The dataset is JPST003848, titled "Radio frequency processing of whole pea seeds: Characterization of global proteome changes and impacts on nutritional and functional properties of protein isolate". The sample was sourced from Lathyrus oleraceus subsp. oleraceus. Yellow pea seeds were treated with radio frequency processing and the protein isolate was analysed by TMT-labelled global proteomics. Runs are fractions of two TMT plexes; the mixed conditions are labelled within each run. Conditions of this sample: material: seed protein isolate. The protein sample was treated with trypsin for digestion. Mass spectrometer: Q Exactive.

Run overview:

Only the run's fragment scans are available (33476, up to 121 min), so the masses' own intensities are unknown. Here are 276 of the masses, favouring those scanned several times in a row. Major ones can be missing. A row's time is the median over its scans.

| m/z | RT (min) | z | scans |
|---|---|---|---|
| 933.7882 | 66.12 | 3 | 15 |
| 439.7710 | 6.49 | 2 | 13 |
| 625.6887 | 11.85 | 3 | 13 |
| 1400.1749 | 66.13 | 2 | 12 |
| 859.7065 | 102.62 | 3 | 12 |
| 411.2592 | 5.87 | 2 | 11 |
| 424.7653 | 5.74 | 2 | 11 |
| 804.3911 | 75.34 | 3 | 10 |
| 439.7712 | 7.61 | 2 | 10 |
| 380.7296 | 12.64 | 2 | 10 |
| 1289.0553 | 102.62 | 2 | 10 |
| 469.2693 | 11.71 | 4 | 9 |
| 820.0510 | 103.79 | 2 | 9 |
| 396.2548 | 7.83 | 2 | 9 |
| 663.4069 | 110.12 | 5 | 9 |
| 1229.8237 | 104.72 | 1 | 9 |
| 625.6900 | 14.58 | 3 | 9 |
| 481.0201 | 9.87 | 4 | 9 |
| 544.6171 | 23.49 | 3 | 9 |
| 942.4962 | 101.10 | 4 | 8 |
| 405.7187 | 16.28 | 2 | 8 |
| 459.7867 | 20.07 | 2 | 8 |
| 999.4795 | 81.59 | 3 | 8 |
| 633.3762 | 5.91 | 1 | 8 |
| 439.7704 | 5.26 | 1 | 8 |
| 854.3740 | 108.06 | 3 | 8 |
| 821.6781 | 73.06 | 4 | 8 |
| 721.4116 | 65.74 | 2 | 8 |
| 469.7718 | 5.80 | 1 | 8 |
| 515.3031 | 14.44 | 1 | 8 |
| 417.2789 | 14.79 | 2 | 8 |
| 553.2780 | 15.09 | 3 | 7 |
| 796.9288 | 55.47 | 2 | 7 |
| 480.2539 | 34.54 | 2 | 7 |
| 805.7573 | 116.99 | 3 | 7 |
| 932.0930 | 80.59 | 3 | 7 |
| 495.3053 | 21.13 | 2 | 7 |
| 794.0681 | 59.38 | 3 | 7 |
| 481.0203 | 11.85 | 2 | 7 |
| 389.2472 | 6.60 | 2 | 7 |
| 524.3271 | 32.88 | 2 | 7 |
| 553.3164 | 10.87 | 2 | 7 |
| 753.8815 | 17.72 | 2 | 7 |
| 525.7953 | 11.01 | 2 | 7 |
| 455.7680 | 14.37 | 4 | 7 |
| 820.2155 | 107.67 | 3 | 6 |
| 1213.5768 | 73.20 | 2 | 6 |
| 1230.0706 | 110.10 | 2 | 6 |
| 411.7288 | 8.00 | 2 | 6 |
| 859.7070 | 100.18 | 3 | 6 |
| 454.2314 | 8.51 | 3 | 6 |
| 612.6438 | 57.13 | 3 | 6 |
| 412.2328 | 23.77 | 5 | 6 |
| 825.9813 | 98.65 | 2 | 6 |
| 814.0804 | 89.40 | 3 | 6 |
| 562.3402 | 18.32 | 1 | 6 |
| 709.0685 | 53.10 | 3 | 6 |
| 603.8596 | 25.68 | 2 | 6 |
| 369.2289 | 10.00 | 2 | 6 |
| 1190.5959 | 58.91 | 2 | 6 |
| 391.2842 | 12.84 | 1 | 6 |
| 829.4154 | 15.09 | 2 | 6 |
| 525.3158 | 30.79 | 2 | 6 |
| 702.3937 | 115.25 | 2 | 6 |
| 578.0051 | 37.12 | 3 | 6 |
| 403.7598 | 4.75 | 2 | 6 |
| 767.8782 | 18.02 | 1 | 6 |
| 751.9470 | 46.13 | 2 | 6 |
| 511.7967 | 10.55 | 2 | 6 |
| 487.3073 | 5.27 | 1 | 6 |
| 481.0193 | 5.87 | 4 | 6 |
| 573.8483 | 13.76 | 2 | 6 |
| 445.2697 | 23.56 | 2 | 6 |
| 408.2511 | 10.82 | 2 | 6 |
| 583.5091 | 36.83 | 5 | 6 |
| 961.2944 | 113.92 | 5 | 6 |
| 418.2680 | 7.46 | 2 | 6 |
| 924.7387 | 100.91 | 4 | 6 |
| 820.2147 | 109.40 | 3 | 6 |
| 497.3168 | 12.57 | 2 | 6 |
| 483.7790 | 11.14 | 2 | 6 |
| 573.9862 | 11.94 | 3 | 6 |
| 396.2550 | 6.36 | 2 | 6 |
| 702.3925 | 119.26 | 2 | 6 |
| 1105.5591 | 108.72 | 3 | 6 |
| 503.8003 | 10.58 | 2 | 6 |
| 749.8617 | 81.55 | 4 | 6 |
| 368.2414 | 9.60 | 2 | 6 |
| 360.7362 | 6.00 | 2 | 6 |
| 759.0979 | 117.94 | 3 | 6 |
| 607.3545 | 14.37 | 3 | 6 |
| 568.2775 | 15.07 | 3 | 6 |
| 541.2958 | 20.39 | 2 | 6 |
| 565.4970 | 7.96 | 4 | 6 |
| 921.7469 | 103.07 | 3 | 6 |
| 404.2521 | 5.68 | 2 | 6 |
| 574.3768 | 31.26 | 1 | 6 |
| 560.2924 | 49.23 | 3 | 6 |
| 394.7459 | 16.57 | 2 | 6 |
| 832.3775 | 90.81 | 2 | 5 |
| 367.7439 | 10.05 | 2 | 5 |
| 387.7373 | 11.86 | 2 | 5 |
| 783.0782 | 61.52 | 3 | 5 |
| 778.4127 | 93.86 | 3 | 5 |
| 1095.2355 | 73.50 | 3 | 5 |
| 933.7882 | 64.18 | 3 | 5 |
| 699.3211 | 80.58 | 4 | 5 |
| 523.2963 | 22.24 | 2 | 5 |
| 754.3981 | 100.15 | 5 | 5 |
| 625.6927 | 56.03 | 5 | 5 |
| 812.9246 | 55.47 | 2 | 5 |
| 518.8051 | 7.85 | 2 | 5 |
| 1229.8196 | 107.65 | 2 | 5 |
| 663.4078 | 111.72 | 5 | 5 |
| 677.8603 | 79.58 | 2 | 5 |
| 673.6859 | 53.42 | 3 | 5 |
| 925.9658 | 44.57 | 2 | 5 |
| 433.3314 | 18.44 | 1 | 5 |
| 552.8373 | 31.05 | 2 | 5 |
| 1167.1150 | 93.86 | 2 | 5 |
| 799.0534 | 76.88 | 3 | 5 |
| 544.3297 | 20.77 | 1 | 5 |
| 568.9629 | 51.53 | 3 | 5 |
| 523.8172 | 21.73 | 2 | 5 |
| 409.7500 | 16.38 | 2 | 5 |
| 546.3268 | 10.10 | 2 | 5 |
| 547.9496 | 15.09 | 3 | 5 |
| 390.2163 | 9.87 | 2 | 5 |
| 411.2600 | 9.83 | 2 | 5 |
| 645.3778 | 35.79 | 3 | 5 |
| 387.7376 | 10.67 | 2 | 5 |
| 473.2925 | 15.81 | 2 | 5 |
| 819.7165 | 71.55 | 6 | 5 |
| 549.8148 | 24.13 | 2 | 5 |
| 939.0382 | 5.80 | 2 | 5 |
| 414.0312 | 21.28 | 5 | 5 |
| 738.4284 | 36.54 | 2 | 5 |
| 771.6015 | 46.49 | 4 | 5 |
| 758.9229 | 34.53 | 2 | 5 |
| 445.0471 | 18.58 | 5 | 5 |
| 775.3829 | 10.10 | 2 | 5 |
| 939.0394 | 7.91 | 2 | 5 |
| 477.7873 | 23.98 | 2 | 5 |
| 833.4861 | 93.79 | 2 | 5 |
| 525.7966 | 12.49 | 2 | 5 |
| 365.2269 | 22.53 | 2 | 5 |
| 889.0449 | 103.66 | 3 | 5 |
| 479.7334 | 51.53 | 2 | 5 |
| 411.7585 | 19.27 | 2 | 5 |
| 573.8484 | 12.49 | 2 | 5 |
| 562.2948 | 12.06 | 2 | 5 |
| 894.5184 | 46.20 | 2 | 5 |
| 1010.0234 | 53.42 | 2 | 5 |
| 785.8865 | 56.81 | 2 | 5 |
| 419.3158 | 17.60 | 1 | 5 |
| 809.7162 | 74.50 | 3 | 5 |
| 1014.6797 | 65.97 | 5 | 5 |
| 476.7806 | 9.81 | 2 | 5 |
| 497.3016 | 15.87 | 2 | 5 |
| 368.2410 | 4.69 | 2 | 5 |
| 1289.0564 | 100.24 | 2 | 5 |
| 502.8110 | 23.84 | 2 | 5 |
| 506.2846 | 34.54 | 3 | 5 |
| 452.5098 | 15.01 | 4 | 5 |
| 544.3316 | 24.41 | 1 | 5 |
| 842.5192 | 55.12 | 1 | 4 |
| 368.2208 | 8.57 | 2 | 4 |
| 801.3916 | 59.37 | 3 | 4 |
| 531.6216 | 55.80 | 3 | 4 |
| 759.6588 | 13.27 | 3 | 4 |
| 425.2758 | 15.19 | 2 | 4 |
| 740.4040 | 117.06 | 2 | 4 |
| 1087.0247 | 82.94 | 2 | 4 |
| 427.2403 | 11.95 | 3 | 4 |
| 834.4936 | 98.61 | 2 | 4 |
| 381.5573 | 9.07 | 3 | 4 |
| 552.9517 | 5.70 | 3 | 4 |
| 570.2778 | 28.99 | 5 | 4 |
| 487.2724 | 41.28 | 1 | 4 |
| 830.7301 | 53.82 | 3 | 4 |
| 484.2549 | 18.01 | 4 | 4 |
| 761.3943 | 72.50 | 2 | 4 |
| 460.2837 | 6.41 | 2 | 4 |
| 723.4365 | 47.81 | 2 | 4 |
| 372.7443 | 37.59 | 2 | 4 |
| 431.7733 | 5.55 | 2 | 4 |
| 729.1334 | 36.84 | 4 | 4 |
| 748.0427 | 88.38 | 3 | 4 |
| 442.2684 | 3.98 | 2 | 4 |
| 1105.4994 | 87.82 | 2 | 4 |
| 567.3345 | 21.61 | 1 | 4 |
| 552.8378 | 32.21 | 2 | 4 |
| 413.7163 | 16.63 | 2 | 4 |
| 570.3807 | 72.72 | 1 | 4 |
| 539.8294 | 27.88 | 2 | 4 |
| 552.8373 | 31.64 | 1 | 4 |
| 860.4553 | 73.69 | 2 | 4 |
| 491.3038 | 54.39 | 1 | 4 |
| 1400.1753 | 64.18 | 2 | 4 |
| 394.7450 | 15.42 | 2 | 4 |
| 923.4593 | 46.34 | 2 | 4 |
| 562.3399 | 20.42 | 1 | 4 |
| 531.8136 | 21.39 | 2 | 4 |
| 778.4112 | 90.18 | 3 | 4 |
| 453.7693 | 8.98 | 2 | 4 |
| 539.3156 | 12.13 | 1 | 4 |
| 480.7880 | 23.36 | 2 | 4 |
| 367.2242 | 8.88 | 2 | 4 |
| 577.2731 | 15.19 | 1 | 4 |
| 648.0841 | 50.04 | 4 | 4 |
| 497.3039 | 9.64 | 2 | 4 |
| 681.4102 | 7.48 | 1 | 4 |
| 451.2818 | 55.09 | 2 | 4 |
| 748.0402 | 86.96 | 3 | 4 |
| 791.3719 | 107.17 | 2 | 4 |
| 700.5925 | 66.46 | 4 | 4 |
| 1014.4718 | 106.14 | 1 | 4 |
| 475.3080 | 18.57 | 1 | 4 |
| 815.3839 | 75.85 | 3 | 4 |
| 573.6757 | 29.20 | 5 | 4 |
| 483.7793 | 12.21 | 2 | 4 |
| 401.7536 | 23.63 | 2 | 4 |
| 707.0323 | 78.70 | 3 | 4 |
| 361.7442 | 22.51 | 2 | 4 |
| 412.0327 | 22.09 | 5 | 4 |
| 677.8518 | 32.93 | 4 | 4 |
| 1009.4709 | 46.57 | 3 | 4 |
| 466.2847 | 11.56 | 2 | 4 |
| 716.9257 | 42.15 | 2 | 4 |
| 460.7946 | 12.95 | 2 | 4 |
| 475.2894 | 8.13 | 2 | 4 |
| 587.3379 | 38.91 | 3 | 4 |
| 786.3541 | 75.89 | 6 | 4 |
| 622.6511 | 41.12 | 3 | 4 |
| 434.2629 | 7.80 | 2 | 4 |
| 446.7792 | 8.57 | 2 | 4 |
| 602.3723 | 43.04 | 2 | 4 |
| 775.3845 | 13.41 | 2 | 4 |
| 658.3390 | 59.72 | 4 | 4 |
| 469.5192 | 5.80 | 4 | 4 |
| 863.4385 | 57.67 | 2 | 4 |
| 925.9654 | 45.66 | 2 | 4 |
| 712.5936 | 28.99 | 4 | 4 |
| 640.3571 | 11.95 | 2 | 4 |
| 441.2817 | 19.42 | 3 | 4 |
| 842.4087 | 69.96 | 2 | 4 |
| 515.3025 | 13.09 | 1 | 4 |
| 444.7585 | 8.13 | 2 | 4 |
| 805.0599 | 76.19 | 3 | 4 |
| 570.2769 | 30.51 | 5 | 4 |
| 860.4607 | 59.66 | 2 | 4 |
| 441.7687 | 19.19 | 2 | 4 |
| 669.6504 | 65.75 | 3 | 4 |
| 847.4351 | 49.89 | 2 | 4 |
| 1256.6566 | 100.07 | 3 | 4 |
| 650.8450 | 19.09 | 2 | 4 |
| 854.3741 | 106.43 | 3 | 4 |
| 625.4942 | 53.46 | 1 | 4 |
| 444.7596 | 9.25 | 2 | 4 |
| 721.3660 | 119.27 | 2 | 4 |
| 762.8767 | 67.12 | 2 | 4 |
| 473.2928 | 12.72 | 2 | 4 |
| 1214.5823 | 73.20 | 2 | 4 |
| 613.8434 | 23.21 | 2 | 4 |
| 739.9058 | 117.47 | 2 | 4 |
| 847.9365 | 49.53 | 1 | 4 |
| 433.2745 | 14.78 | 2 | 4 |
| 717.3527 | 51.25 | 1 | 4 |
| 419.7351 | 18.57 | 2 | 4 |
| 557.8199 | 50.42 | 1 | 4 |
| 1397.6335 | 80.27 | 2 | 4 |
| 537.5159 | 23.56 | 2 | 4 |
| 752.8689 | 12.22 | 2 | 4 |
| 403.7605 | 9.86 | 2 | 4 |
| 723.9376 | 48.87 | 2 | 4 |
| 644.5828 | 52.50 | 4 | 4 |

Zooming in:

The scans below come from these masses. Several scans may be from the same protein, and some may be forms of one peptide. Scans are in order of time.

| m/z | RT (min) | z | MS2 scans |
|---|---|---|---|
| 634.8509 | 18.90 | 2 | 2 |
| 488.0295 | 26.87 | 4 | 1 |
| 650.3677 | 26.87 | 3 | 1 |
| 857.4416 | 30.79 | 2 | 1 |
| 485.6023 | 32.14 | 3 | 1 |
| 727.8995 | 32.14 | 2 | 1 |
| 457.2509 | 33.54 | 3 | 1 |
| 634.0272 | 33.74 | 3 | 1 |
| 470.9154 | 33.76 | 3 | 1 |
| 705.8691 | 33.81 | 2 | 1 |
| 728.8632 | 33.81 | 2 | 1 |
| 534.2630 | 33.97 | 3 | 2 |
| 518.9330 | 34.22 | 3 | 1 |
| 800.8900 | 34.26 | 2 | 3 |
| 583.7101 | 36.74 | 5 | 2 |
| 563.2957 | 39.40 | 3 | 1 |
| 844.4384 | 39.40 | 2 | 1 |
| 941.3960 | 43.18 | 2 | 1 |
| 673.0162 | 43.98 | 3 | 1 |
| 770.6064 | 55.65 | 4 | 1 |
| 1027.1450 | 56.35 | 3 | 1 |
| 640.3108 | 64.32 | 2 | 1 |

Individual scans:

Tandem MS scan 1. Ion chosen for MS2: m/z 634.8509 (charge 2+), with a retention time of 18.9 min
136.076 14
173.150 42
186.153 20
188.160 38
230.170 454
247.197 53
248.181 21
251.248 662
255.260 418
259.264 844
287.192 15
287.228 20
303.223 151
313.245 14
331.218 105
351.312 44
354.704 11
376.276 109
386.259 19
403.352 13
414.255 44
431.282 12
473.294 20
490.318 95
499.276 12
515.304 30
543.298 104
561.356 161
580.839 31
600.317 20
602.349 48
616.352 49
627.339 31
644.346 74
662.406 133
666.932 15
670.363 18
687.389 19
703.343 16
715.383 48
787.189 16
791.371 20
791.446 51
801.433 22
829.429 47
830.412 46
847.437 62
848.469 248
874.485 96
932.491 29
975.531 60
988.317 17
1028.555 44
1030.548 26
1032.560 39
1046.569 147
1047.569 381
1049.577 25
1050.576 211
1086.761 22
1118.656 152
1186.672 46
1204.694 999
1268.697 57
Call: [TMT6plex]-TM[Oxidation]ETANK[TMT6plex] (confidence 90%)
Source protein: Uncharacterized protein (KIW84_040763, A0A9D5AKI1)
Assigned peaks: 230.170 = whole tag; 303.223 = a1; 331.218 = b1; 376.276 = y1; 414.255 = b2-CH4SO; 473.294 = y2-NH3; 490.318 = y2; 543.298 = b3-CH4SO; 561.356 = y3; 644.346 = b4-CH4SO; 662.406 = y4; 715.383 = b5-CH4SO; 791.446 = y5; 829.429 = b6-CH4SO; 874.485 = y6-CH4SO; 1268.697 = precursor

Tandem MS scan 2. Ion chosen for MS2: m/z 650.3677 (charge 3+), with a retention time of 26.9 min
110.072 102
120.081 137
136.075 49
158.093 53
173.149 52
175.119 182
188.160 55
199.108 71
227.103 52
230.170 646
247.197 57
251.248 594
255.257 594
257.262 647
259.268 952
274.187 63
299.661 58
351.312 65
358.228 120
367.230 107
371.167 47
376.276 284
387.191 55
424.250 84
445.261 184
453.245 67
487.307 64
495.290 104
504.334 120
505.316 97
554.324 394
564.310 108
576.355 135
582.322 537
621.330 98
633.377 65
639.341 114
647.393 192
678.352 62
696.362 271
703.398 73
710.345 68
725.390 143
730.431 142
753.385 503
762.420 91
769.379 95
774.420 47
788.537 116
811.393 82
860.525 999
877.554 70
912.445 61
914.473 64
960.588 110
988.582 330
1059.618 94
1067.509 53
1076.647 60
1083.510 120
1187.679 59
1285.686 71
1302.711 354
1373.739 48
Call: [TMT6plex]-K[TMT6plex]ASDQAQDAAEK[TMT6plex] (confidence 99%)
Source protein: Uncharacterized protein (KIW84_040763, A0A9D5AKI1)
Assigned peaks: 230.170 = whole tag; 376.276 = y1; 487.307 = y2-H2O; 505.316 = y2; 576.355 = y3; 647.393 = y4; 762.420 = y5; 860.525 = b4; 960.588 = a5; 988.582 = b5; 1059.618 = b6; 1187.679 = b7; 1285.686 = b8-NH3; 1302.711 = b8; 1373.739 = b9

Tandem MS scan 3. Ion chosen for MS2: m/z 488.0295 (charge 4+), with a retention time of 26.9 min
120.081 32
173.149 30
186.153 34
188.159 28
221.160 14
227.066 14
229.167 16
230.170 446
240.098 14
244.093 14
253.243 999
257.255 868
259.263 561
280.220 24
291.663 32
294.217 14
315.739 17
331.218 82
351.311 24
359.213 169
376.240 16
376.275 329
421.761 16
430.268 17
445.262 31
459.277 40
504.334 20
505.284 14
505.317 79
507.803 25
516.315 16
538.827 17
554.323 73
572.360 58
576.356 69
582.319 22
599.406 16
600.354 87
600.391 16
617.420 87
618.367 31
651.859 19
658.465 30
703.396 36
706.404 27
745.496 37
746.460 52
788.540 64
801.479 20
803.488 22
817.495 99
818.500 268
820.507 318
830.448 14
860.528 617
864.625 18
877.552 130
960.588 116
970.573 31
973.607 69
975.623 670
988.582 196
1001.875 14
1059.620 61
The same neutral mass as scan 2, at another charge and at about the same time. Recurring here: scan 2's b4, b5, b6, y1, y2 and y3.
Call: [TMT6plex]-K[TMT6plex]ASDQAQDAAEK[TMT6plex] (confidence 99%)
Source protein: Uncharacterized protein (KIW84_040763, A0A9D5AKI1)
Assigned peaks: 230.170 = whole tag; 294.217 = b1^2; 376.275 = y1; 421.761 = b4-H2O^2; 505.317 = y2; 576.356 = y3; 651.859 = b8^2; 658.465 = b2; 745.496 = b3; 860.528 = b4; 960.588 = a5; 970.573 = b5-H2O; 988.582 = b5; 1059.620 = b6

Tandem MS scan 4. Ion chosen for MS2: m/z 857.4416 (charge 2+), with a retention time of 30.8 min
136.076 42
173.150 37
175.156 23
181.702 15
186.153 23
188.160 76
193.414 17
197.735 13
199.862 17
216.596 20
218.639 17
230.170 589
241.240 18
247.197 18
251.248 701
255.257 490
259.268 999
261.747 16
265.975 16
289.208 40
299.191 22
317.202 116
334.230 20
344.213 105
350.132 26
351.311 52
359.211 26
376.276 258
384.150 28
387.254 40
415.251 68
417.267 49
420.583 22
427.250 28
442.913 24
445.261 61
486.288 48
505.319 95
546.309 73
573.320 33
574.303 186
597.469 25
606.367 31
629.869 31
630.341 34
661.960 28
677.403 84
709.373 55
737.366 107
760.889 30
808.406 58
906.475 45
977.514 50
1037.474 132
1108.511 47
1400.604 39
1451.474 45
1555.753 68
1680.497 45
Call: [TMT6plex]-SQEYANDATEK[TMT6plex] (confidence 99%)
Source protein: Uncharacterized protein (KIW84_040763, A0A9D5AKI1)
Assigned peaks: 136.076 = imm(Y); 230.170 = whole tag; 289.208 = a1; 317.202 = b1; 376.276 = y1; 417.267 = a2; 427.250 = b2-H2O; 445.261 = b2; 505.319 = y2; 546.309 = a3; 574.303 = b3; 606.367 = y3; 677.403 = y4; 709.373 = a4; 737.366 = b4; 808.406 = b5; 906.475 = y6; 977.514 = y7; 1037.474 = b7; 1108.511 = b8

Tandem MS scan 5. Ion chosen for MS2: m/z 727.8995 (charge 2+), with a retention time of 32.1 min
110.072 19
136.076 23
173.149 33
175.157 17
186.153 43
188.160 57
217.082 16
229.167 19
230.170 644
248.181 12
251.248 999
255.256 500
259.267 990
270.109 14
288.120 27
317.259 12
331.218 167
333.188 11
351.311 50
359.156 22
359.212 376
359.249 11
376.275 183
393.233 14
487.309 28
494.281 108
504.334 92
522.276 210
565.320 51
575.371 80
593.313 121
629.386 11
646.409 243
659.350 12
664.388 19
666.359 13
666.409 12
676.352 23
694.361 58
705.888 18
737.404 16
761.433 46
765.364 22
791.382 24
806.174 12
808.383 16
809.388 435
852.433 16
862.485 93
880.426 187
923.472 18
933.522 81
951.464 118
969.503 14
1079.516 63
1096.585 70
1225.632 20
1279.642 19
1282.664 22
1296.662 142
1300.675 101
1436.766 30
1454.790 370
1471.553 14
Call: [TMT6plex]-EYATDAAQK[TMT6plex] (confidence 99%)
Source protein: Uncharacterized protein (KIW84_040763, A0A9D5AKI1)
Assigned peaks: 136.076 = imm(Y); 230.170 = whole tag; 270.109 = ATD-H2O internal; 288.120 = ATD internal; 331.218 = a1; 359.156 = ATDA internal; 359.212 = b1; 359.249 = y1-NH3; 376.275 = y1; 487.309 = y2-NH3; 494.281 = a2; 504.334 = y2; 522.276 = b2; 565.320 = a3; 575.371 = y3; 593.313 = b3; 629.386 = y4-NH3; 646.409 = y4; 676.352 = b4-H2O; 694.361 = b4; 761.433 = y5; 791.382 = b5-H2O; 809.388 = b5; 852.433 = a6; 862.485 = y6; 880.426 = b6; 923.472 = a7; 933.522 = y7; 951.464 = b7; 1079.516 = b8; 1096.585 = y8; 1454.790 = precursor

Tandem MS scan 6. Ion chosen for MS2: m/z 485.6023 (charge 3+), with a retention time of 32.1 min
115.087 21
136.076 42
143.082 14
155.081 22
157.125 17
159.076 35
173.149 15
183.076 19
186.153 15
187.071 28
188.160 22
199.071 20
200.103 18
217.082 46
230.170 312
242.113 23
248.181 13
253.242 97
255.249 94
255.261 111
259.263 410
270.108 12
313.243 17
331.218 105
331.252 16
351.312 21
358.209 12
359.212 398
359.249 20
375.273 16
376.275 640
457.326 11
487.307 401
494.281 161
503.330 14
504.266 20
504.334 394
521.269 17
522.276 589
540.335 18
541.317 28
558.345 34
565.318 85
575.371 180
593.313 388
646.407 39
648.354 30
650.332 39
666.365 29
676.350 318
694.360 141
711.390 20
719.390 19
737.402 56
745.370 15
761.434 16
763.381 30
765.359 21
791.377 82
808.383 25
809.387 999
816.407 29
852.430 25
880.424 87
The same neutral mass as scan 5, at another charge and at about the same time. Recurring here: that scan's b4, b5, b6, y1, y2, y3, y4 and y5.
Call: [TMT6plex]-EYATDAAQK[TMT6plex] (confidence 99%)
Source protein: Uncharacterized protein (KIW84_040763, A0A9D5AKI1)
Assigned peaks: 115.087 = AA-CO internal; 136.076 = imm(Y); 143.082 = AA internal; 159.076 = DA-CO internal; 187.071 = DA internal; 199.071 = TD-H2O internal; 200.103 = AQ internal; 217.082 = TD internal; 230.170 = whole tag; 331.218 = a1; 359.212 = b1; 359.249 = y1-NH3; 376.275 = y1; 487.307 = y2-NH3; 494.281 = a2; 504.266 = b2-H2O; 504.334 = y2; 522.276 = b2; 558.345 = y3-NH3; 565.318 = a3; 575.371 = y3; 593.313 = b3; 646.407 = y4; 666.365 = a4; 676.350 = b4-H2O; 694.360 = b4; 761.434 = y5; 791.377 = b5-H2O; 809.387 = b5; 852.430 = a6; 880.424 = b6

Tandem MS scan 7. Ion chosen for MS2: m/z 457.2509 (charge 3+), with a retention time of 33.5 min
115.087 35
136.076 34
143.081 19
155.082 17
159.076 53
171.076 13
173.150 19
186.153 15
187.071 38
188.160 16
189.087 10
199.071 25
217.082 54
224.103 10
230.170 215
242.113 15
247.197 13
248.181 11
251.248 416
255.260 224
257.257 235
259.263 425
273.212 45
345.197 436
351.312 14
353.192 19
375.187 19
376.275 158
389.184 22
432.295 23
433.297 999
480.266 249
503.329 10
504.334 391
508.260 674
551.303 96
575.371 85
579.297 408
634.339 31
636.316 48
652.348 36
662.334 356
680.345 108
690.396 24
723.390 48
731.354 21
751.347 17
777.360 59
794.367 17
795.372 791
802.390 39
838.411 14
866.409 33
Call: [TMT6plex]-DYATDAAGK[TMT6plex] (confidence 99%)
Source protein: Uncharacterized protein (KIW84_040763, A0A9D5AKI1)
Assigned peaks: 115.087 = AA-CO internal; 136.076 = imm(Y); 143.081 = AA internal; 159.076 = DA-CO internal; 187.071 = DA internal; 189.087 = TD-CO internal; 199.071 = TD-H2O internal; 217.082 = TD internal; 230.170 = whole tag; 345.197 = b1; 376.275 = y1; 433.297 = y2; 480.266 = a2; 504.334 = y3; 508.260 = b2; 551.303 = a3; 575.371 = y4; 579.297 = b3; 652.348 = a4; 662.334 = b4-H2O; 680.345 = b4; 690.396 = y5; 777.360 = b5-H2O; 795.372 = b5; 838.411 = a6; 866.409 = b6

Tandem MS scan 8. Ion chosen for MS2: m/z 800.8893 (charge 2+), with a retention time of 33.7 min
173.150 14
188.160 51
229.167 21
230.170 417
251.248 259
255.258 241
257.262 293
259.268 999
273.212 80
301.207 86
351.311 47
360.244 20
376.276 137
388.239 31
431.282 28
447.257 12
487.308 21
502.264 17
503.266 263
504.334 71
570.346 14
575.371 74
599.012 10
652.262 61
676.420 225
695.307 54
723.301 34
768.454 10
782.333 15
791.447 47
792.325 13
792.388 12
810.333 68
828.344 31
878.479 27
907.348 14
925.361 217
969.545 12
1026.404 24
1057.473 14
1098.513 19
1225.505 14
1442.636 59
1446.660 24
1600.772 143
Call: [+229.1629]-ASDC[+45.9877]ASDTAQK[+229.1629] (confidence 90%)
Source protein: Uncharacterized protein (KIW84_040763, A0A9D5AKI1)
Assigned peaks: 230.170 = whole tag; 273.212 = a1; 301.207 = b1; 360.244 = a2; 376.276 = y1; 388.239 = b2; 487.308 = y2-NH3; 503.266 = b3; 504.334 = y2; 575.371 = y3; 652.262 = b4; 676.420 = y4; 695.307 = a5; 723.301 = b5; 782.333 = a6; 791.447 = y5; 792.325 = b6-H2O; 810.333 = b6; 878.479 = y6; 907.348 = b7-H2O; 925.361 = b7; 1026.404 = b8; 1098.513 = y8; 1225.505 = b10; 1600.772 = precursor

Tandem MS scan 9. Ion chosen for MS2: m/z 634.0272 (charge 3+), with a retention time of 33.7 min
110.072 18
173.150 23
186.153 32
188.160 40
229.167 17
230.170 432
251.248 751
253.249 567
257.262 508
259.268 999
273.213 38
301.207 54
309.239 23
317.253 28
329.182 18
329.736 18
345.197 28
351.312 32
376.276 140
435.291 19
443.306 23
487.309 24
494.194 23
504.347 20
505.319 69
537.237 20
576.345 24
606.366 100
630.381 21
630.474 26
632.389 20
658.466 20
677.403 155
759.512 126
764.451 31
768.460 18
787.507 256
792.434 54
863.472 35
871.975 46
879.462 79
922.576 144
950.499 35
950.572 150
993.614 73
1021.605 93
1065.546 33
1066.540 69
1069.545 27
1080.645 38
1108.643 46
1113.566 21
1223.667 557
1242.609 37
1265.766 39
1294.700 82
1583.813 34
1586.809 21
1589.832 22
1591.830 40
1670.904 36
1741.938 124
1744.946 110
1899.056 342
Call: [TMT6plex]-AK[TMT6plex]EYASDATEK[TMT6plex] (confidence 99%)
Source protein: Uncharacterized protein (KIW84_040763, A0A9D5AKI1)
Assigned peaks: 230.170 = whole tag; 273.213 = a1; 301.207 = b1; 329.736 = b2^2; 376.276 = y1; 487.309 = y2-H2O; 505.319 = y2; 606.366 = y3; 630.474 = a2; 658.466 = b2; 677.403 = y4; 759.512 = a3; 787.507 = b3; 792.434 = y5; 879.462 = y6; 922.576 = a4; 950.499 = y7; 950.572 = b4; 993.614 = a5; 1021.605 = b5; 1080.645 = a6; 1108.643 = b6; 1113.566 = y8; 1223.667 = b7; 1242.609 = y9; 1294.700 = b8

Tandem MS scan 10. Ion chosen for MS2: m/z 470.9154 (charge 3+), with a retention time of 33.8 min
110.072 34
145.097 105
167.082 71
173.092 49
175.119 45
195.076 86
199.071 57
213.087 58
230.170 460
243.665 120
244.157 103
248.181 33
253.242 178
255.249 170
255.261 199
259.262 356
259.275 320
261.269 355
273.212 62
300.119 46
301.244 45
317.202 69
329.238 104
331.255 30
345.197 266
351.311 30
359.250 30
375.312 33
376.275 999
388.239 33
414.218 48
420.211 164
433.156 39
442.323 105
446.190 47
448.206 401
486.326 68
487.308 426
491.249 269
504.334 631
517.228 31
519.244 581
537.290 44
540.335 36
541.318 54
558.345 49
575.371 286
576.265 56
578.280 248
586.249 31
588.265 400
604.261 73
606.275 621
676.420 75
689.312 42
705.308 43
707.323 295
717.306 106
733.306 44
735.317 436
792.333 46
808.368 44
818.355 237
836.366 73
Call: [+229.1629]-DCASETAQK[+229.1629] (confidence 90%)
Source protein: Uncharacterized protein (KIW84_040763, A0A9D5AKI1)
Assigned peaks: 145.097 = TA-CO internal; 173.092 = TA internal; 230.170 = whole tag; 244.157 = y2-NH3^2; 317.202 = a1; 345.197 = b1; 359.250 = y1-NH3; 376.275 = y1; 420.211 = a2; 448.206 = b2; 486.326 = y2-H2O; 487.308 = y2-NH3; 491.249 = a3; 504.334 = y2; 519.244 = b3; 558.345 = y3-NH3; 575.371 = y3; 578.280 = a4; 588.265 = b4-H2O; 606.275 = b4; 676.420 = y4; 707.323 = a5; 717.306 = b5-H2O; 735.317 = b5; 808.368 = a6; 818.355 = b6-H2O; 836.366 = b6

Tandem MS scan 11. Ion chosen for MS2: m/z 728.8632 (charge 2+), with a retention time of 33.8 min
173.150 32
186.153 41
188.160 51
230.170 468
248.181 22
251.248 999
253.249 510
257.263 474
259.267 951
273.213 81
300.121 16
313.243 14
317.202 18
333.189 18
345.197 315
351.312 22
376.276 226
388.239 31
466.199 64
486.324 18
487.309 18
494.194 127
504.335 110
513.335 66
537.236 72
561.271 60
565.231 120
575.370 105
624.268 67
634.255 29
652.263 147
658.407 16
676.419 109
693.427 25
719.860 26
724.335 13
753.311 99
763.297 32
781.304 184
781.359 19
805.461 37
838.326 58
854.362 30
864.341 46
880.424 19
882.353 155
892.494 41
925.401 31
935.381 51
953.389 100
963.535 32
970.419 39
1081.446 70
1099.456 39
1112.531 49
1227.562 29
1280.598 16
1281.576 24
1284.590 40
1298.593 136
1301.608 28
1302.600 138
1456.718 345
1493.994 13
Compared with scan 10, this peptide measures about 45.99 Da heavier. Recurring here: scan 10's b1, y1, y2, y3 and y4. Shifted by that mass: scan 10's b2 to 494.194, b3 to 565.231, b4 to 652.263, b5 to 781.304, b6 to 882.353.
Call: [+229.1629]-DC[+45.9877]ASETAQK[+229.1629] (confidence 90%)
Source protein: Uncharacterized protein (KIW84_040763, A0A9D5AKI1)
Assigned peaks: 230.170 = whole tag; 317.202 = a1; 345.197 = b1; 376.276 = y1; 466.199 = a2; 486.324 = y2-H2O; 487.309 = y2-NH3; 494.194 = b2; 504.335 = y2; 537.236 = a3; 565.231 = b3; 575.370 = y3; 624.268 = a4; 634.255 = b4-H2O; 652.263 = b4; 658.407 = y4-H2O; 676.419 = y4; 719.860 = precursor-H2O^2; 753.311 = a5; 763.297 = b5-H2O; 781.304 = b5; 805.461 = y5; 854.362 = a6; 864.341 = b6-H2O; 882.353 = b6; 892.494 = y6; 925.401 = a7; 935.381 = b7-H2O; 953.389 = b7; 963.535 = y7; 1081.446 = b8; 1112.531 = y8; 1456.718 = precursor
Likely also present: [TMT6plex]-DTDYGVGGGTTGDPM[Oxidation]HK[TMT6plex], charge 3, m/z 728.02; its peaks: 513.335 = y2; 561.271 = b3; 724.335 = b4; 781.359 = b5; 880.424 = b6

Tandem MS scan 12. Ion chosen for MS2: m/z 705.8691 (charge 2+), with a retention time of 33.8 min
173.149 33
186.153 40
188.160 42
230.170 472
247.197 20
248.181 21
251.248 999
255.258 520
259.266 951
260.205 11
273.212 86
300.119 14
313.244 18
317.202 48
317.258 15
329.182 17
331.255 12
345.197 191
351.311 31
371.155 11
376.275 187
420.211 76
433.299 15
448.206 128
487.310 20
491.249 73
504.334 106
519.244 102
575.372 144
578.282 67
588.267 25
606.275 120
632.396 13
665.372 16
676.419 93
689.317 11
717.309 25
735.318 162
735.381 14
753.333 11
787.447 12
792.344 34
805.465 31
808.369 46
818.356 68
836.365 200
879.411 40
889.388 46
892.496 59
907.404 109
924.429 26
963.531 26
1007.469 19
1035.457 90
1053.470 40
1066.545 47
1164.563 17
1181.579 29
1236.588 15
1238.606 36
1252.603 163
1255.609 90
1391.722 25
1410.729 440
The same neutral mass as scan 10, at another charge and at about the same time. Shared peaks include that scan's b3, b4, b5, b6, y1, y2, y3 and y4.
Call: [+229.1629]-DCASETAQK[+229.1629] (confidence 90%)
Source protein: Uncharacterized protein (KIW84_040763, A0A9D5AKI1)
Assigned peaks: 230.170 = whole tag; 317.202 = a1; 345.197 = b1; 376.275 = y1; 420.211 = a2; 448.206 = b2; 487.310 = y2-NH3; 491.249 = a3; 504.334 = y2; 519.244 = b3; 575.372 = y3; 578.282 = a4; 588.267 = b4-H2O; 606.275 = b4; 676.419 = y4; 717.309 = b5-H2O; 735.318 = b5; 787.447 = y5-H2O; 805.465 = y5; 808.369 = a6; 818.356 = b6-H2O; 836.365 = b6; 879.411 = a7; 889.388 = b7-H2O; 892.496 = y6; 907.404 = b7; 963.531 = y7; 1007.469 = a8; 1035.457 = b8; 1066.545 = y8; 1410.729 = precursor

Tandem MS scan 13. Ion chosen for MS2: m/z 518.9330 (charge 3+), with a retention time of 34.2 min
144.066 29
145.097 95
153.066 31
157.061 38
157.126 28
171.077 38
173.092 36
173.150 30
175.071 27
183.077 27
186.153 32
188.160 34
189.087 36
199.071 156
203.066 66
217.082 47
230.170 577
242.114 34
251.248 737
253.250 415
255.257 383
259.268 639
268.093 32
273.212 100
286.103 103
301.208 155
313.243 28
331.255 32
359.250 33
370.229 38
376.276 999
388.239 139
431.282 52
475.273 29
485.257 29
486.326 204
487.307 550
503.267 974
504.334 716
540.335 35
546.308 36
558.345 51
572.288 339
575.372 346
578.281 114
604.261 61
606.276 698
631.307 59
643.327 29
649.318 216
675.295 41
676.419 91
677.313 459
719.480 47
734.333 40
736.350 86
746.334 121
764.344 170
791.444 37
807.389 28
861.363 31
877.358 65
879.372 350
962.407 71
Compared with scan 8, the neutral mass is about 45.99 Da lighter. The peaks in common include that scan's b1, b2, b3, y1, y2, y3, y4 and y5. Shifted by that mass: that scan's b4 to 606.276, b5 to 677.313, b6 to 764.344, b7 to 879.372.
Call: [+229.1629]-ASDCASDTAQK[+229.1629] (confidence 90%)
Source protein: Uncharacterized protein (KIW84_040763, A0A9D5AKI1)
Assigned peaks: 145.097 = TA-CO internal; 173.092 = TA internal; 175.071 = SD-CO internal; 189.087 = DT-CO internal; 199.071 = DT-H2O internal; 203.066 = SD internal; 217.082 = DT internal; 230.170 = whole tag; 273.212 = a1; 301.208 = b1; 359.250 = y1-NH3; 370.229 = b2-H2O; 376.276 = y1; 388.239 = b2; 475.273 = a3; 485.257 = b3-H2O; 486.326 = y2-H2O; 487.307 = y2-NH3; 503.267 = b3; 504.334 = y2; 558.345 = y3-NH3; 575.372 = y3; 578.281 = a4; 606.276 = b4; 649.318 = a5; 676.419 = y4; 677.313 = b5; 736.350 = a6; 746.334 = b6-H2O; 764.344 = b6; 791.444 = y5; 861.363 = b7-H2O; 879.372 = b7; 962.407 = b8-H2O

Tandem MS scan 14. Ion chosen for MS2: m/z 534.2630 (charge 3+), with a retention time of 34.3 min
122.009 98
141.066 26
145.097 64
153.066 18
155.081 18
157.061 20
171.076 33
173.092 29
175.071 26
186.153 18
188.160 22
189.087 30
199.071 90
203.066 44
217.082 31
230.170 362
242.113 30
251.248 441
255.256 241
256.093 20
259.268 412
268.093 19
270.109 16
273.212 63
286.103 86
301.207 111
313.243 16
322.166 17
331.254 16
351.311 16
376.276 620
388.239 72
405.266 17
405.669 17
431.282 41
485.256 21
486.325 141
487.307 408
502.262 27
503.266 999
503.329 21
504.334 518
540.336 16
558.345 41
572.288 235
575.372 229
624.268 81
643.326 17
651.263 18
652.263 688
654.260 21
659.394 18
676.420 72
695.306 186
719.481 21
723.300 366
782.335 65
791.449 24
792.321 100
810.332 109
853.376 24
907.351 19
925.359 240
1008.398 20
Same neutral mass as scan 8, in a different charge state. Recurring here: that scan's b5, b6, b7, y1, y2, y3, y4 and y5.
Call: [+229.1629]-ASDC[+45.9877]ASDTAQK[+229.1629] (confidence 90%)
Source protein: Uncharacterized protein (KIW84_040763, A0A9D5AKI1)
Assigned peaks: 145.097 = TA-CO internal; 155.081 = TA-H2O internal; 173.092 = TA internal; 175.071 = SD-CO internal; 189.087 = DT-CO internal; 199.071 = DT-H2O internal; 203.066 = SD internal; 217.082 = DT internal; 230.170 = whole tag; 273.212 = a1; 301.207 = b1; 376.276 = y1; 388.239 = b2; 485.256 = b3-H2O; 486.325 = y2-H2O; 487.307 = y2-NH3; 503.266 = b3; 504.334 = y2; 558.345 = y3-NH3; 575.372 = y3; 624.268 = a4; 652.263 = b4; 659.394 = y4-NH3; 676.420 = y4; 695.306 = a5; 723.300 = b5; 782.335 = a6; 791.449 = y5; 792.321 = b6-H2O; 810.332 = b6; 907.351 = b7-H2O; 925.359 = b7; 1008.398 = b8-H2O

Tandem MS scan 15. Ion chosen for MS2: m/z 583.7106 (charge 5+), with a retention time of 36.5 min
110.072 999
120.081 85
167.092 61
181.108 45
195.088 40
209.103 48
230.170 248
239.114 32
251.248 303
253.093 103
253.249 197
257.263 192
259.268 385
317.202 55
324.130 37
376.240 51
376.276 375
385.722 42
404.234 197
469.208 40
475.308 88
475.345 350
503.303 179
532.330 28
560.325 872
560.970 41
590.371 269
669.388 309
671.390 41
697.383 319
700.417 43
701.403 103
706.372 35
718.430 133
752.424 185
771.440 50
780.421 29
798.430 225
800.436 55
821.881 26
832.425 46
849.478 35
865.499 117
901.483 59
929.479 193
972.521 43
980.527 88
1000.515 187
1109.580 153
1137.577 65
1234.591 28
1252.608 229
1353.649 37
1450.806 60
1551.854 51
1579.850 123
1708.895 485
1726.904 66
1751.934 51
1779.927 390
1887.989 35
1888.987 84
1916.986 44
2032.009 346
Call: [TMT6plex]-SSVGHTPSK[TMT6plex]EEEAHDFQDVK[TMT6plex] (confidence 99%)
Source protein: Uncharacterized protein (KIW84_040763, A0A9D5AKI1)
Assigned peaks: 110.072 = imm(H); 120.081 = imm(F); 167.092 = GH-CO internal; 181.108 = AH-CO internal; 195.088 = GH internal; 209.103 = AH internal; 230.170 = whole tag; 239.114 = HT internal; 253.093 = HD internal; 317.202 = b1; 324.130 = AHD internal; 376.240 = a2; 376.276 = y1; 404.234 = b2; 475.308 = a3; 475.345 = y2; 503.303 = b3; 532.330 = a4; 560.325 = b4; 590.371 = y3; 669.388 = a5; 671.390 = PSK[TMT6plex]E internal; 697.383 = b5; 700.417 = y4-H2O; 701.403 = y4-NH3; 706.372 = y14^3; 718.430 = y4; 780.421 = b6-H2O; 798.430 = b6; 800.436 = PSK[TMT6plex]EE internal; 865.499 = y5; 929.479 = PSK[TMT6plex]EEE internal; 980.527 = y6; 1109.580 = y15^2; 1450.806 = b10-H2O; 1579.850 = b11-H2O; 1708.895 = b12-H2O; 1726.904 = b12; 1779.927 = b13-H2O; 1916.986 = b14-H2O; 2032.009 = b15-H2O

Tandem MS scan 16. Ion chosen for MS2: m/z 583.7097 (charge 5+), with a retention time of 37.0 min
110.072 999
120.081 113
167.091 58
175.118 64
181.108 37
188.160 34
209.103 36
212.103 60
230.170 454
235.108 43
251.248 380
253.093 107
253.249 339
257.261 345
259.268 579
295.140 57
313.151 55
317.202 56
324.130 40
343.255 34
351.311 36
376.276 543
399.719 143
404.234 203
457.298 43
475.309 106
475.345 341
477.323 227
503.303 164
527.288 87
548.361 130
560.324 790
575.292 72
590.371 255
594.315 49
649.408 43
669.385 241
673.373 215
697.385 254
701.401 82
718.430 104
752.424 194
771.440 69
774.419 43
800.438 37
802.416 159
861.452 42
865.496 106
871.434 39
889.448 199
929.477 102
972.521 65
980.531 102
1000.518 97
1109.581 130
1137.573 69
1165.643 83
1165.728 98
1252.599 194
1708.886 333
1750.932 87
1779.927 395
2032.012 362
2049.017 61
The same precursor as scan 15. The peaks in common include that scan's b5, y1, y2, y3, y4, y5, y6 and y15^2.
Call: [TMT6plex]-SSVGHTPSK[TMT6plex]EEEAHDFQDVK[TMT6plex] (confidence 99%)
Source protein: Uncharacterized protein (KIW84_040763, A0A9D5AKI1)
Assigned peaks: 110.072 = imm(H); 120.081 = imm(F); 181.108 = AH-CO internal; 209.103 = AH internal; 230.170 = whole tag; 253.093 = HD internal; 317.202 = b1; 324.130 = AHD internal; 376.276 = y1; 399.719 = b6^2; 404.234 = b2; 475.309 = a3; 475.345 = y2; 503.303 = b3; 560.324 = b4; 590.371 = y3; 669.385 = a5; 697.385 = b5; 701.401 = y4-NH3; 718.430 = y4; 800.438 = PSK[TMT6plex]EE internal; 865.496 = y5; 929.477 = PSK[TMT6plex]EEE internal; 980.531 = y6; 1109.581 = y15^2; 1708.886 = b12-H2O; 1779.927 = b13-H2O; 2032.012 = b15-H2O

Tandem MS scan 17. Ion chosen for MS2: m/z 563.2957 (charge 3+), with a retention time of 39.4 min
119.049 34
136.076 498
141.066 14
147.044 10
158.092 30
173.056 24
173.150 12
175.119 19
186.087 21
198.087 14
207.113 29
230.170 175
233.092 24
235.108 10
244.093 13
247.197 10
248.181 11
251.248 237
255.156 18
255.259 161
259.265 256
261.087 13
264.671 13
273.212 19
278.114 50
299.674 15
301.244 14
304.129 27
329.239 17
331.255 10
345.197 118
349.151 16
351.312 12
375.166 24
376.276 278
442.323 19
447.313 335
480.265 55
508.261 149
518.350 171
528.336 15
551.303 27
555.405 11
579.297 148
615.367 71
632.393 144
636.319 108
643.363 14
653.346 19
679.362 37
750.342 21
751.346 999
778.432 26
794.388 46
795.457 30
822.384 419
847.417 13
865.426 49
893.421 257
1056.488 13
Call: [TMT6plex]-DYAGDAAYNAAK[TMT6plex] (confidence 99%)
Source protein: Uncharacterized protein (KIW84_040763, A0A9D5AKI1)
Assigned peaks: 136.076 = imm(Y); 158.092 = NA-CO internal; 173.056 = GD internal; 186.087 = NA internal; 207.113 = YA-CO internal; 230.170 = whole tag; 235.108 = YA internal; 244.093 = AGD internal; 278.114 = YN internal; 345.197 = b1; 349.151 = AYN internal; 376.276 = y1; 447.313 = y2; 480.265 = a2; 508.261 = b2; 518.350 = y3; 551.303 = a3; 579.297 = b3; 615.367 = y4-NH3; 632.393 = y4; 636.319 = b4; 751.346 = b5; 778.432 = y5-NH3; 794.388 = a6; 795.457 = y5; 822.384 = b6; 865.426 = a7; 893.421 = b7; 1056.488 = b8

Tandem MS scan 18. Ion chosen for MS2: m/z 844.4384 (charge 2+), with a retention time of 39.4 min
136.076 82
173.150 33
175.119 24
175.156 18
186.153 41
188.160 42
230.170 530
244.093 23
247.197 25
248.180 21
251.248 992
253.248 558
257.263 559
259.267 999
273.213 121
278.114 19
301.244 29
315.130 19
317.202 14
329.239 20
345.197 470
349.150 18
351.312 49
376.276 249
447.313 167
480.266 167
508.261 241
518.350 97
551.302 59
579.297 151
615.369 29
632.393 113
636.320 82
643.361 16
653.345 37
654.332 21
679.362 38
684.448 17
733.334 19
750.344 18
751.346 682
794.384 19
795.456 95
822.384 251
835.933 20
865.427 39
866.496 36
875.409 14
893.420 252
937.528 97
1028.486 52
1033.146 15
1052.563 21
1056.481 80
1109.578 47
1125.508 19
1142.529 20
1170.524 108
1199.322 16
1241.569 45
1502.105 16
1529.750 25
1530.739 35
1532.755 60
The same neutral mass as scan 17, in a different charge state and at about the same time. Shared peaks include that scan's b6, b7, b8, y1, y2, y3, y4 and y5.
Call: [TMT6plex]-DYAGDAAYNAAK[TMT6plex] (confidence 99%)
Source protein: Uncharacterized protein (KIW84_040763, A0A9D5AKI1)
Assigned peaks: 136.076 = imm(Y); 230.170 = whole tag; 244.093 = AGD internal; 278.114 = YN internal; 315.130 = AGDA internal; 317.202 = a1; 345.197 = b1; 349.150 = AYN internal; 376.276 = y1; 447.313 = y2; 480.266 = a2; 508.261 = b2; 518.350 = y3; 551.302 = a3; 579.297 = b3; 615.369 = y4-NH3; 632.393 = y4; 636.320 = b4; 733.334 = b5-H2O; 751.346 = b5; 794.384 = a6; 795.456 = y5; 822.384 = b6; 835.933 = precursor-NH3^2; 865.427 = a7; 866.496 = y6; 875.409 = b7-H2O; 893.420 = b7; 937.528 = y7; 1028.486 = a8; 1052.563 = y8; 1056.481 = b8; 1109.578 = y9; 1142.529 = a9; 1170.524 = b9; 1241.569 = b10

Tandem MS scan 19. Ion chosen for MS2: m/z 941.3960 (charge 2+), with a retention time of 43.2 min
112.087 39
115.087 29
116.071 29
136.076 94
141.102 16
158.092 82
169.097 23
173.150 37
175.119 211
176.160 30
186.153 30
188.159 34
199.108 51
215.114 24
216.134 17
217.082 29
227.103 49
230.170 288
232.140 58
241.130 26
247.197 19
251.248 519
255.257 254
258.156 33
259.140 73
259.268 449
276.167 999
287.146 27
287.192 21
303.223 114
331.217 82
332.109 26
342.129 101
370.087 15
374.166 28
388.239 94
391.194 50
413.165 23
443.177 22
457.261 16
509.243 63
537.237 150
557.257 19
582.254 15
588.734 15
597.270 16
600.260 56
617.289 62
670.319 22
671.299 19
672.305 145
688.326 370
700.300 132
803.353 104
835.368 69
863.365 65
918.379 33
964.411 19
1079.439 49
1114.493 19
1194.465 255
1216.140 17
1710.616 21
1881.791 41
Call: [+229.1629]-TGC[+45.9877]YYTDDAPEDTR (confidence 90%)
Source protein: Uncharacterized protein (KIW84_040763, A0A9D5AKI1)
Assigned peaks: 112.087 = imm(R-NH3); 136.076 = imm(Y); 141.102 = AP-CO internal; 158.092 = y1-NH3; 169.097 = AP internal; 175.119 = y1; 199.108 = PE-CO internal; 217.082 = TD internal; 227.103 = PE internal; 230.170 = whole tag; 258.156 = y2-H2O; 259.140 = y2-NH3; 276.167 = y2; 303.223 = a1; 331.217 = b1; 332.109 = TDD internal; 342.129 = PED internal; 370.087 = GC[+45.9877]Y internal; 374.166 = y3-NH3; 388.239 = b2; 391.194 = y3; 413.165 = DAPE internal; 443.177 = PEDT internal; 509.243 = a3; 537.237 = b3; 600.260 = y5-NH3; 617.289 = y5; 670.319 = y6-H2O; 671.299 = y6-NH3; 672.305 = a4; 688.326 = y6; 700.300 = b4; 803.353 = y7; 835.368 = a5; 863.365 = b5; 918.379 = y8; 964.411 = b6; 1079.439 = b7; 1194.465 = b8; 1881.791 = precursor

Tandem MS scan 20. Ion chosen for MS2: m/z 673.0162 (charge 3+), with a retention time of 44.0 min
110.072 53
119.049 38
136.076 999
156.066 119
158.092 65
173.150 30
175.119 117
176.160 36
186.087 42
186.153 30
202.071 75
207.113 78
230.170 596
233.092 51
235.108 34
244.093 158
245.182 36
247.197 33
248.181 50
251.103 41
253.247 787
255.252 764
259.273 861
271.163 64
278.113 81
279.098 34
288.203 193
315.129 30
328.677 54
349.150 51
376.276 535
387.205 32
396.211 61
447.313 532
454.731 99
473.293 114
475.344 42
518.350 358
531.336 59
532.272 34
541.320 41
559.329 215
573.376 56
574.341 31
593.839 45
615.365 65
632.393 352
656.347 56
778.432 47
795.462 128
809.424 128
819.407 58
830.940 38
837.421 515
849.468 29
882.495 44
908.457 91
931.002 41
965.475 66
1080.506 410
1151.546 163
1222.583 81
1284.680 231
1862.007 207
Relative to scan 17, the neutral mass is about 329.16 Da heavier. Recurring here: scan 17's y1, y2, y3, y4 and y5. Shifted by that mass: that scan's b2 to 837.421 (b4 here), b3 to 908.457 (b5 here), b4 to 965.475 (b6 here), b5 to 1080.506 (b7 here), b6 to 1151.546 (b8 here).
Call: [TMT6plex]-TK[Succinyl]DYAGDAAYNAAK[TMT6plex] (confidence 90%)
Source protein: Uncharacterized protein (KIW84_040763, A0A9D5AKI1)
Assigned peaks: 136.076 = imm(Y); 158.092 = NA-CO internal; 186.087 = NA internal; 207.113 = YA-CO internal; 230.170 = whole tag; 235.108 = YA internal; 244.093 = AGD internal; 251.103 = DY-CO internal; 271.163 = b2-H2O^2; 278.113 = YN internal; 279.098 = DY internal; 315.129 = AGDA internal; 328.677 = b3-H2O^2; 349.150 = AYN internal; 376.276 = y1; 447.313 = y2; 454.731 = b5^2; 518.350 = y3; 531.336 = a2; 541.320 = b2-H2O; 559.329 = b2; 615.365 = y4-NH3; 632.393 = y4; 656.347 = b3-H2O; 778.432 = y5-NH3; 795.462 = y5; 809.424 = a4; 819.407 = b4-H2O; 837.421 = b4; 849.468 = y6-NH3; 908.457 = b5; 965.475 = b6; 1080.506 = b7; 1151.546 = b8; 1222.583 = b9

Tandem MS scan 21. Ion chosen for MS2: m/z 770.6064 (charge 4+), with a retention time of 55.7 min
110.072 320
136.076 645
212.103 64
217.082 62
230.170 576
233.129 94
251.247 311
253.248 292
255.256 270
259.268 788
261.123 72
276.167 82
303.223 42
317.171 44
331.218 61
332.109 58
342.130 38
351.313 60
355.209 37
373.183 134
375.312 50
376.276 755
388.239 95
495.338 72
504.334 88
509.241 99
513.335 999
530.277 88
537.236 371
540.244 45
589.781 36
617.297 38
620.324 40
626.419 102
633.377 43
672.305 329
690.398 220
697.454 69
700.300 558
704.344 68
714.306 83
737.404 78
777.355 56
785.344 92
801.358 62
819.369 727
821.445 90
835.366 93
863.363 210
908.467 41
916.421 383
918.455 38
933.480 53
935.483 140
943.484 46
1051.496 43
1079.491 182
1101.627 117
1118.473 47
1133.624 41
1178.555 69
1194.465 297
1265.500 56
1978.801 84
Compared with scan 19, the neutral mass is about 1197.62 Da heavier. The peaks in common include that scan's b1, b2, b3, b4, b5 and b8.
Call: [+229.1629]-TGC[+45.9877]YYTDDAPEDTRDFAGEALHK[+229.1629] (confidence 90%)
Source protein: Uncharacterized protein (KIW84_040763, A0A9D5AKI1)
Assigned peaks: 110.072 = imm(H); 136.076 = imm(Y); 217.082 = TD internal; 230.170 = whole tag; 303.223 = a1; 331.218 = b1; 332.109 = TDD internal; 342.130 = PED internal; 373.183 = DTR internal; 376.276 = y1; 388.239 = b2; 509.241 = a3; 513.335 = y2; 530.277 = y12^3; 537.236 = b3; 626.419 = y3; 672.305 = a4; 697.454 = y4; 700.300 = b4; 714.306 = PEDTRD internal; 737.404 = y11^2; 835.366 = a5; 863.363 = b5; 943.484 = y15^2; 1101.627 = y8; 1194.465 = b8; 1265.500 = b9; 1978.801 = b15

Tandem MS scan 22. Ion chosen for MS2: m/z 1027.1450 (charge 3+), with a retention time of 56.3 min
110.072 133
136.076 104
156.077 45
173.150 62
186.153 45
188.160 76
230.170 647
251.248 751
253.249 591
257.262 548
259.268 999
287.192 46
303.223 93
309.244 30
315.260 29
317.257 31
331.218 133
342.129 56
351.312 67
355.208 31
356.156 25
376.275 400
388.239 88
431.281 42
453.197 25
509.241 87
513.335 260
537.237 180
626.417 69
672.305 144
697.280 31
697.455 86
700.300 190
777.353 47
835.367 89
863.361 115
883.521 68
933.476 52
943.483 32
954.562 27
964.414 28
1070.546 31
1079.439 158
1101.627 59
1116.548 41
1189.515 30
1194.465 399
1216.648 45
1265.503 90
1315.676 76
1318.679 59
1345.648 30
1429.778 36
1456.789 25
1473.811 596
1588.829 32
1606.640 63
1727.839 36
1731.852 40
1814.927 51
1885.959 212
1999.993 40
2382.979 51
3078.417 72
Same neutral mass as scan 21, in a different charge state. Shared peaks include scan 21's b8, b9, y1, y2, y3, y4, y8 and y15^2.
Call: [+229.1629]-TGC[+45.9877]YYTDDAPEDTRDFAGEALHK[+229.1629] (confidence 90%)
Source protein: Uncharacterized protein (KIW84_040763, A0A9D5AKI1)
Assigned peaks: 110.072 = imm(H); 136.076 = imm(Y); 230.170 = whole tag; 303.223 = a1; 331.218 = b1; 342.129 = PED internal; 376.275 = y1; 388.239 = b2; 509.241 = a3; 513.335 = y2; 537.237 = b3; 626.417 = y3; 672.305 = a4; 697.455 = y4; 700.300 = b4; 835.367 = a5; 863.361 = b5; 883.521 = y6; 943.483 = y15^2; 954.562 = y7; 964.414 = b6; 1079.439 = b7; 1101.627 = y8; 1194.465 = b8; 1216.648 = y9; 1265.503 = b9; 1473.811 = y11; 1588.829 = y12; 1814.927 = y14; 1885.959 = y15; 2382.979 = b19

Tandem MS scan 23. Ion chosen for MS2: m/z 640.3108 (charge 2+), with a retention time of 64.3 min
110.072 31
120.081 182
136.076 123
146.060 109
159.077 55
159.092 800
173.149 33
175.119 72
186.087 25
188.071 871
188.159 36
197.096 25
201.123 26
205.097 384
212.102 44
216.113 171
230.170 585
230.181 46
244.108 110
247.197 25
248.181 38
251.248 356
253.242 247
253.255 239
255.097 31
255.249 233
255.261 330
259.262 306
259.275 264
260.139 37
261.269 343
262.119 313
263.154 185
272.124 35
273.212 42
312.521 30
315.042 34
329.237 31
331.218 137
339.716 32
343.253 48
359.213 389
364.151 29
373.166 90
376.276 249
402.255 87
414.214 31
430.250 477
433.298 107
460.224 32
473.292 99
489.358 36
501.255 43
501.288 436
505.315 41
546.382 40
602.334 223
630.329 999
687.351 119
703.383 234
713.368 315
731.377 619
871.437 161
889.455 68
Call: [TMT6plex]-EAAETWTGW (confidence 99%)
Source protein: Uncharacterized protein (KIW84_040763, A0A9D5AKI1)
Assigned peaks: 159.077 = TG internal; 159.092 = imm(W); 205.097 = y1; 230.170 = whole tag; 244.108 = y2-H2O; 262.119 = y2; 272.124 = AAE internal; 331.218 = a1; 359.213 = b1; 402.255 = a2; 430.250 = b2; 473.292 = a3; 501.288 = b3; 602.334 = a4; 630.329 = b4; 703.383 = a5; 713.368 = b5-H2O; 731.377 = b5

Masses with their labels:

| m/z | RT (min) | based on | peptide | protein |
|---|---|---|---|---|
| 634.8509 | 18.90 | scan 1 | [TMT6plex]-TM[Oxidation]ETANK[TMT6plex] | Uncharacterized protein (A0A9D5AKI1) |
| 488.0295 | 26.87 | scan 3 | [TMT6plex]-K[TMT6plex]ASDQAQDAAEK[TMT6plex] | Uncharacterized protein (A0A9D5AKI1) |
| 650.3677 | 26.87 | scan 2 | [TMT6plex]-K[TMT6plex]ASDQAQDAAEK[TMT6plex] | Uncharacterized protein (A0A9D5AKI1) |
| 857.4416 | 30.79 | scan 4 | [TMT6plex]-SQEYANDATEK[TMT6plex] | Uncharacterized protein (A0A9D5AKI1) |
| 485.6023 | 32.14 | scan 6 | [TMT6plex]-EYATDAAQK[TMT6plex] | Uncharacterized protein (A0A9D5AKI1) |
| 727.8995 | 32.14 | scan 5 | [TMT6plex]-EYATDAAQK[TMT6plex] | Uncharacterized protein (A0A9D5AKI1) |
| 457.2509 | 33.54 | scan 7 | [TMT6plex]-DYATDAAGK[TMT6plex] | Uncharacterized protein (A0A9D5AKI1) |
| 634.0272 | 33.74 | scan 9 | [TMT6plex]-AK[TMT6plex]EYASDATEK[TMT6plex] | Uncharacterized protein (A0A9D5AKI1) |
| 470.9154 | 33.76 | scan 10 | [+229.1629]-DCASETAQK[+229.1629] | Uncharacterized protein (A0A9D5AKI1) |
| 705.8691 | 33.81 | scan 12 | [+229.1629]-DCASETAQK[+229.1629] | Uncharacterized protein (A0A9D5AKI1) |
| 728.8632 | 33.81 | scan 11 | [+229.1629]-DC[+45.9877]ASETAQK[+229.1629] | Uncharacterized protein (A0A9D5AKI1) |
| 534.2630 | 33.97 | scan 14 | [+229.1629]-ASDC[+45.9877]ASDTAQK[+229.1629] | Uncharacterized protein (A0A9D5AKI1) |
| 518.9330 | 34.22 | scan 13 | [+229.1629]-ASDCASDTAQK[+229.1629] | Uncharacterized protein (A0A9D5AKI1) |
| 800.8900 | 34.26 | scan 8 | [+229.1629]-ASDC[+45.9877]ASDTAQK[+229.1629] | Uncharacterized protein (A0A9D5AKI1) |
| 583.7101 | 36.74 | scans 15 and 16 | [TMT6plex]-SSVGHTPSK[TMT6plex]EEEAHDFQDVK[TMT6plex] | Uncharacterized protein (A0A9D5AKI1) |
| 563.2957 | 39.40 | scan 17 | [TMT6plex]-DYAGDAAYNAAK[TMT6plex] | Uncharacterized protein (A0A9D5AKI1) |
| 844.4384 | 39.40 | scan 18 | [TMT6plex]-DYAGDAAYNAAK[TMT6plex] | Uncharacterized protein (A0A9D5AKI1) |
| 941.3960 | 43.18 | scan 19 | [+229.1629]-TGC[+45.9877]YYTDDAPEDTR | Uncharacterized protein (A0A9D5AKI1) |
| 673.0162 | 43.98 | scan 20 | [TMT6plex]-TK[Succinyl]DYAGDAAYNAAK[TMT6plex] | Uncharacterized protein (A0A9D5AKI1) |
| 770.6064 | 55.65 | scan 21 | [+229.1629]-TGC[+45.9877]YYTDDAPEDTRDFAGEALHK[+229.1629] | Uncharacterized protein (A0A9D5AKI1) |
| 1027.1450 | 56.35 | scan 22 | [+229.1629]-TGC[+45.9877]YYTDDAPEDTRDFAGEALHK[+229.1629] | Uncharacterized protein (A0A9D5AKI1) |
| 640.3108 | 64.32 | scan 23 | [TMT6plex]-EAAETWTGW | Uncharacterized protein (A0A9D5AKI1) |

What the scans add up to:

- Scans 1, 2, 3, 4, 5, 6, 7, 8, 9, 10, 11, 12, 13, 14, 15, 16, 17, 18, 19, 20, 21, 22 and 23: 14 peptides of Uncharacterized protein (KIW84_040763, A0A9D5AKI1). These scans cover residues 24-43, 46-52, 62-70, 91-101, 104-112, 119-130, 144-152, 164-186, 189-197, 213-223, 242-252 and 260-273 of its 460 residues.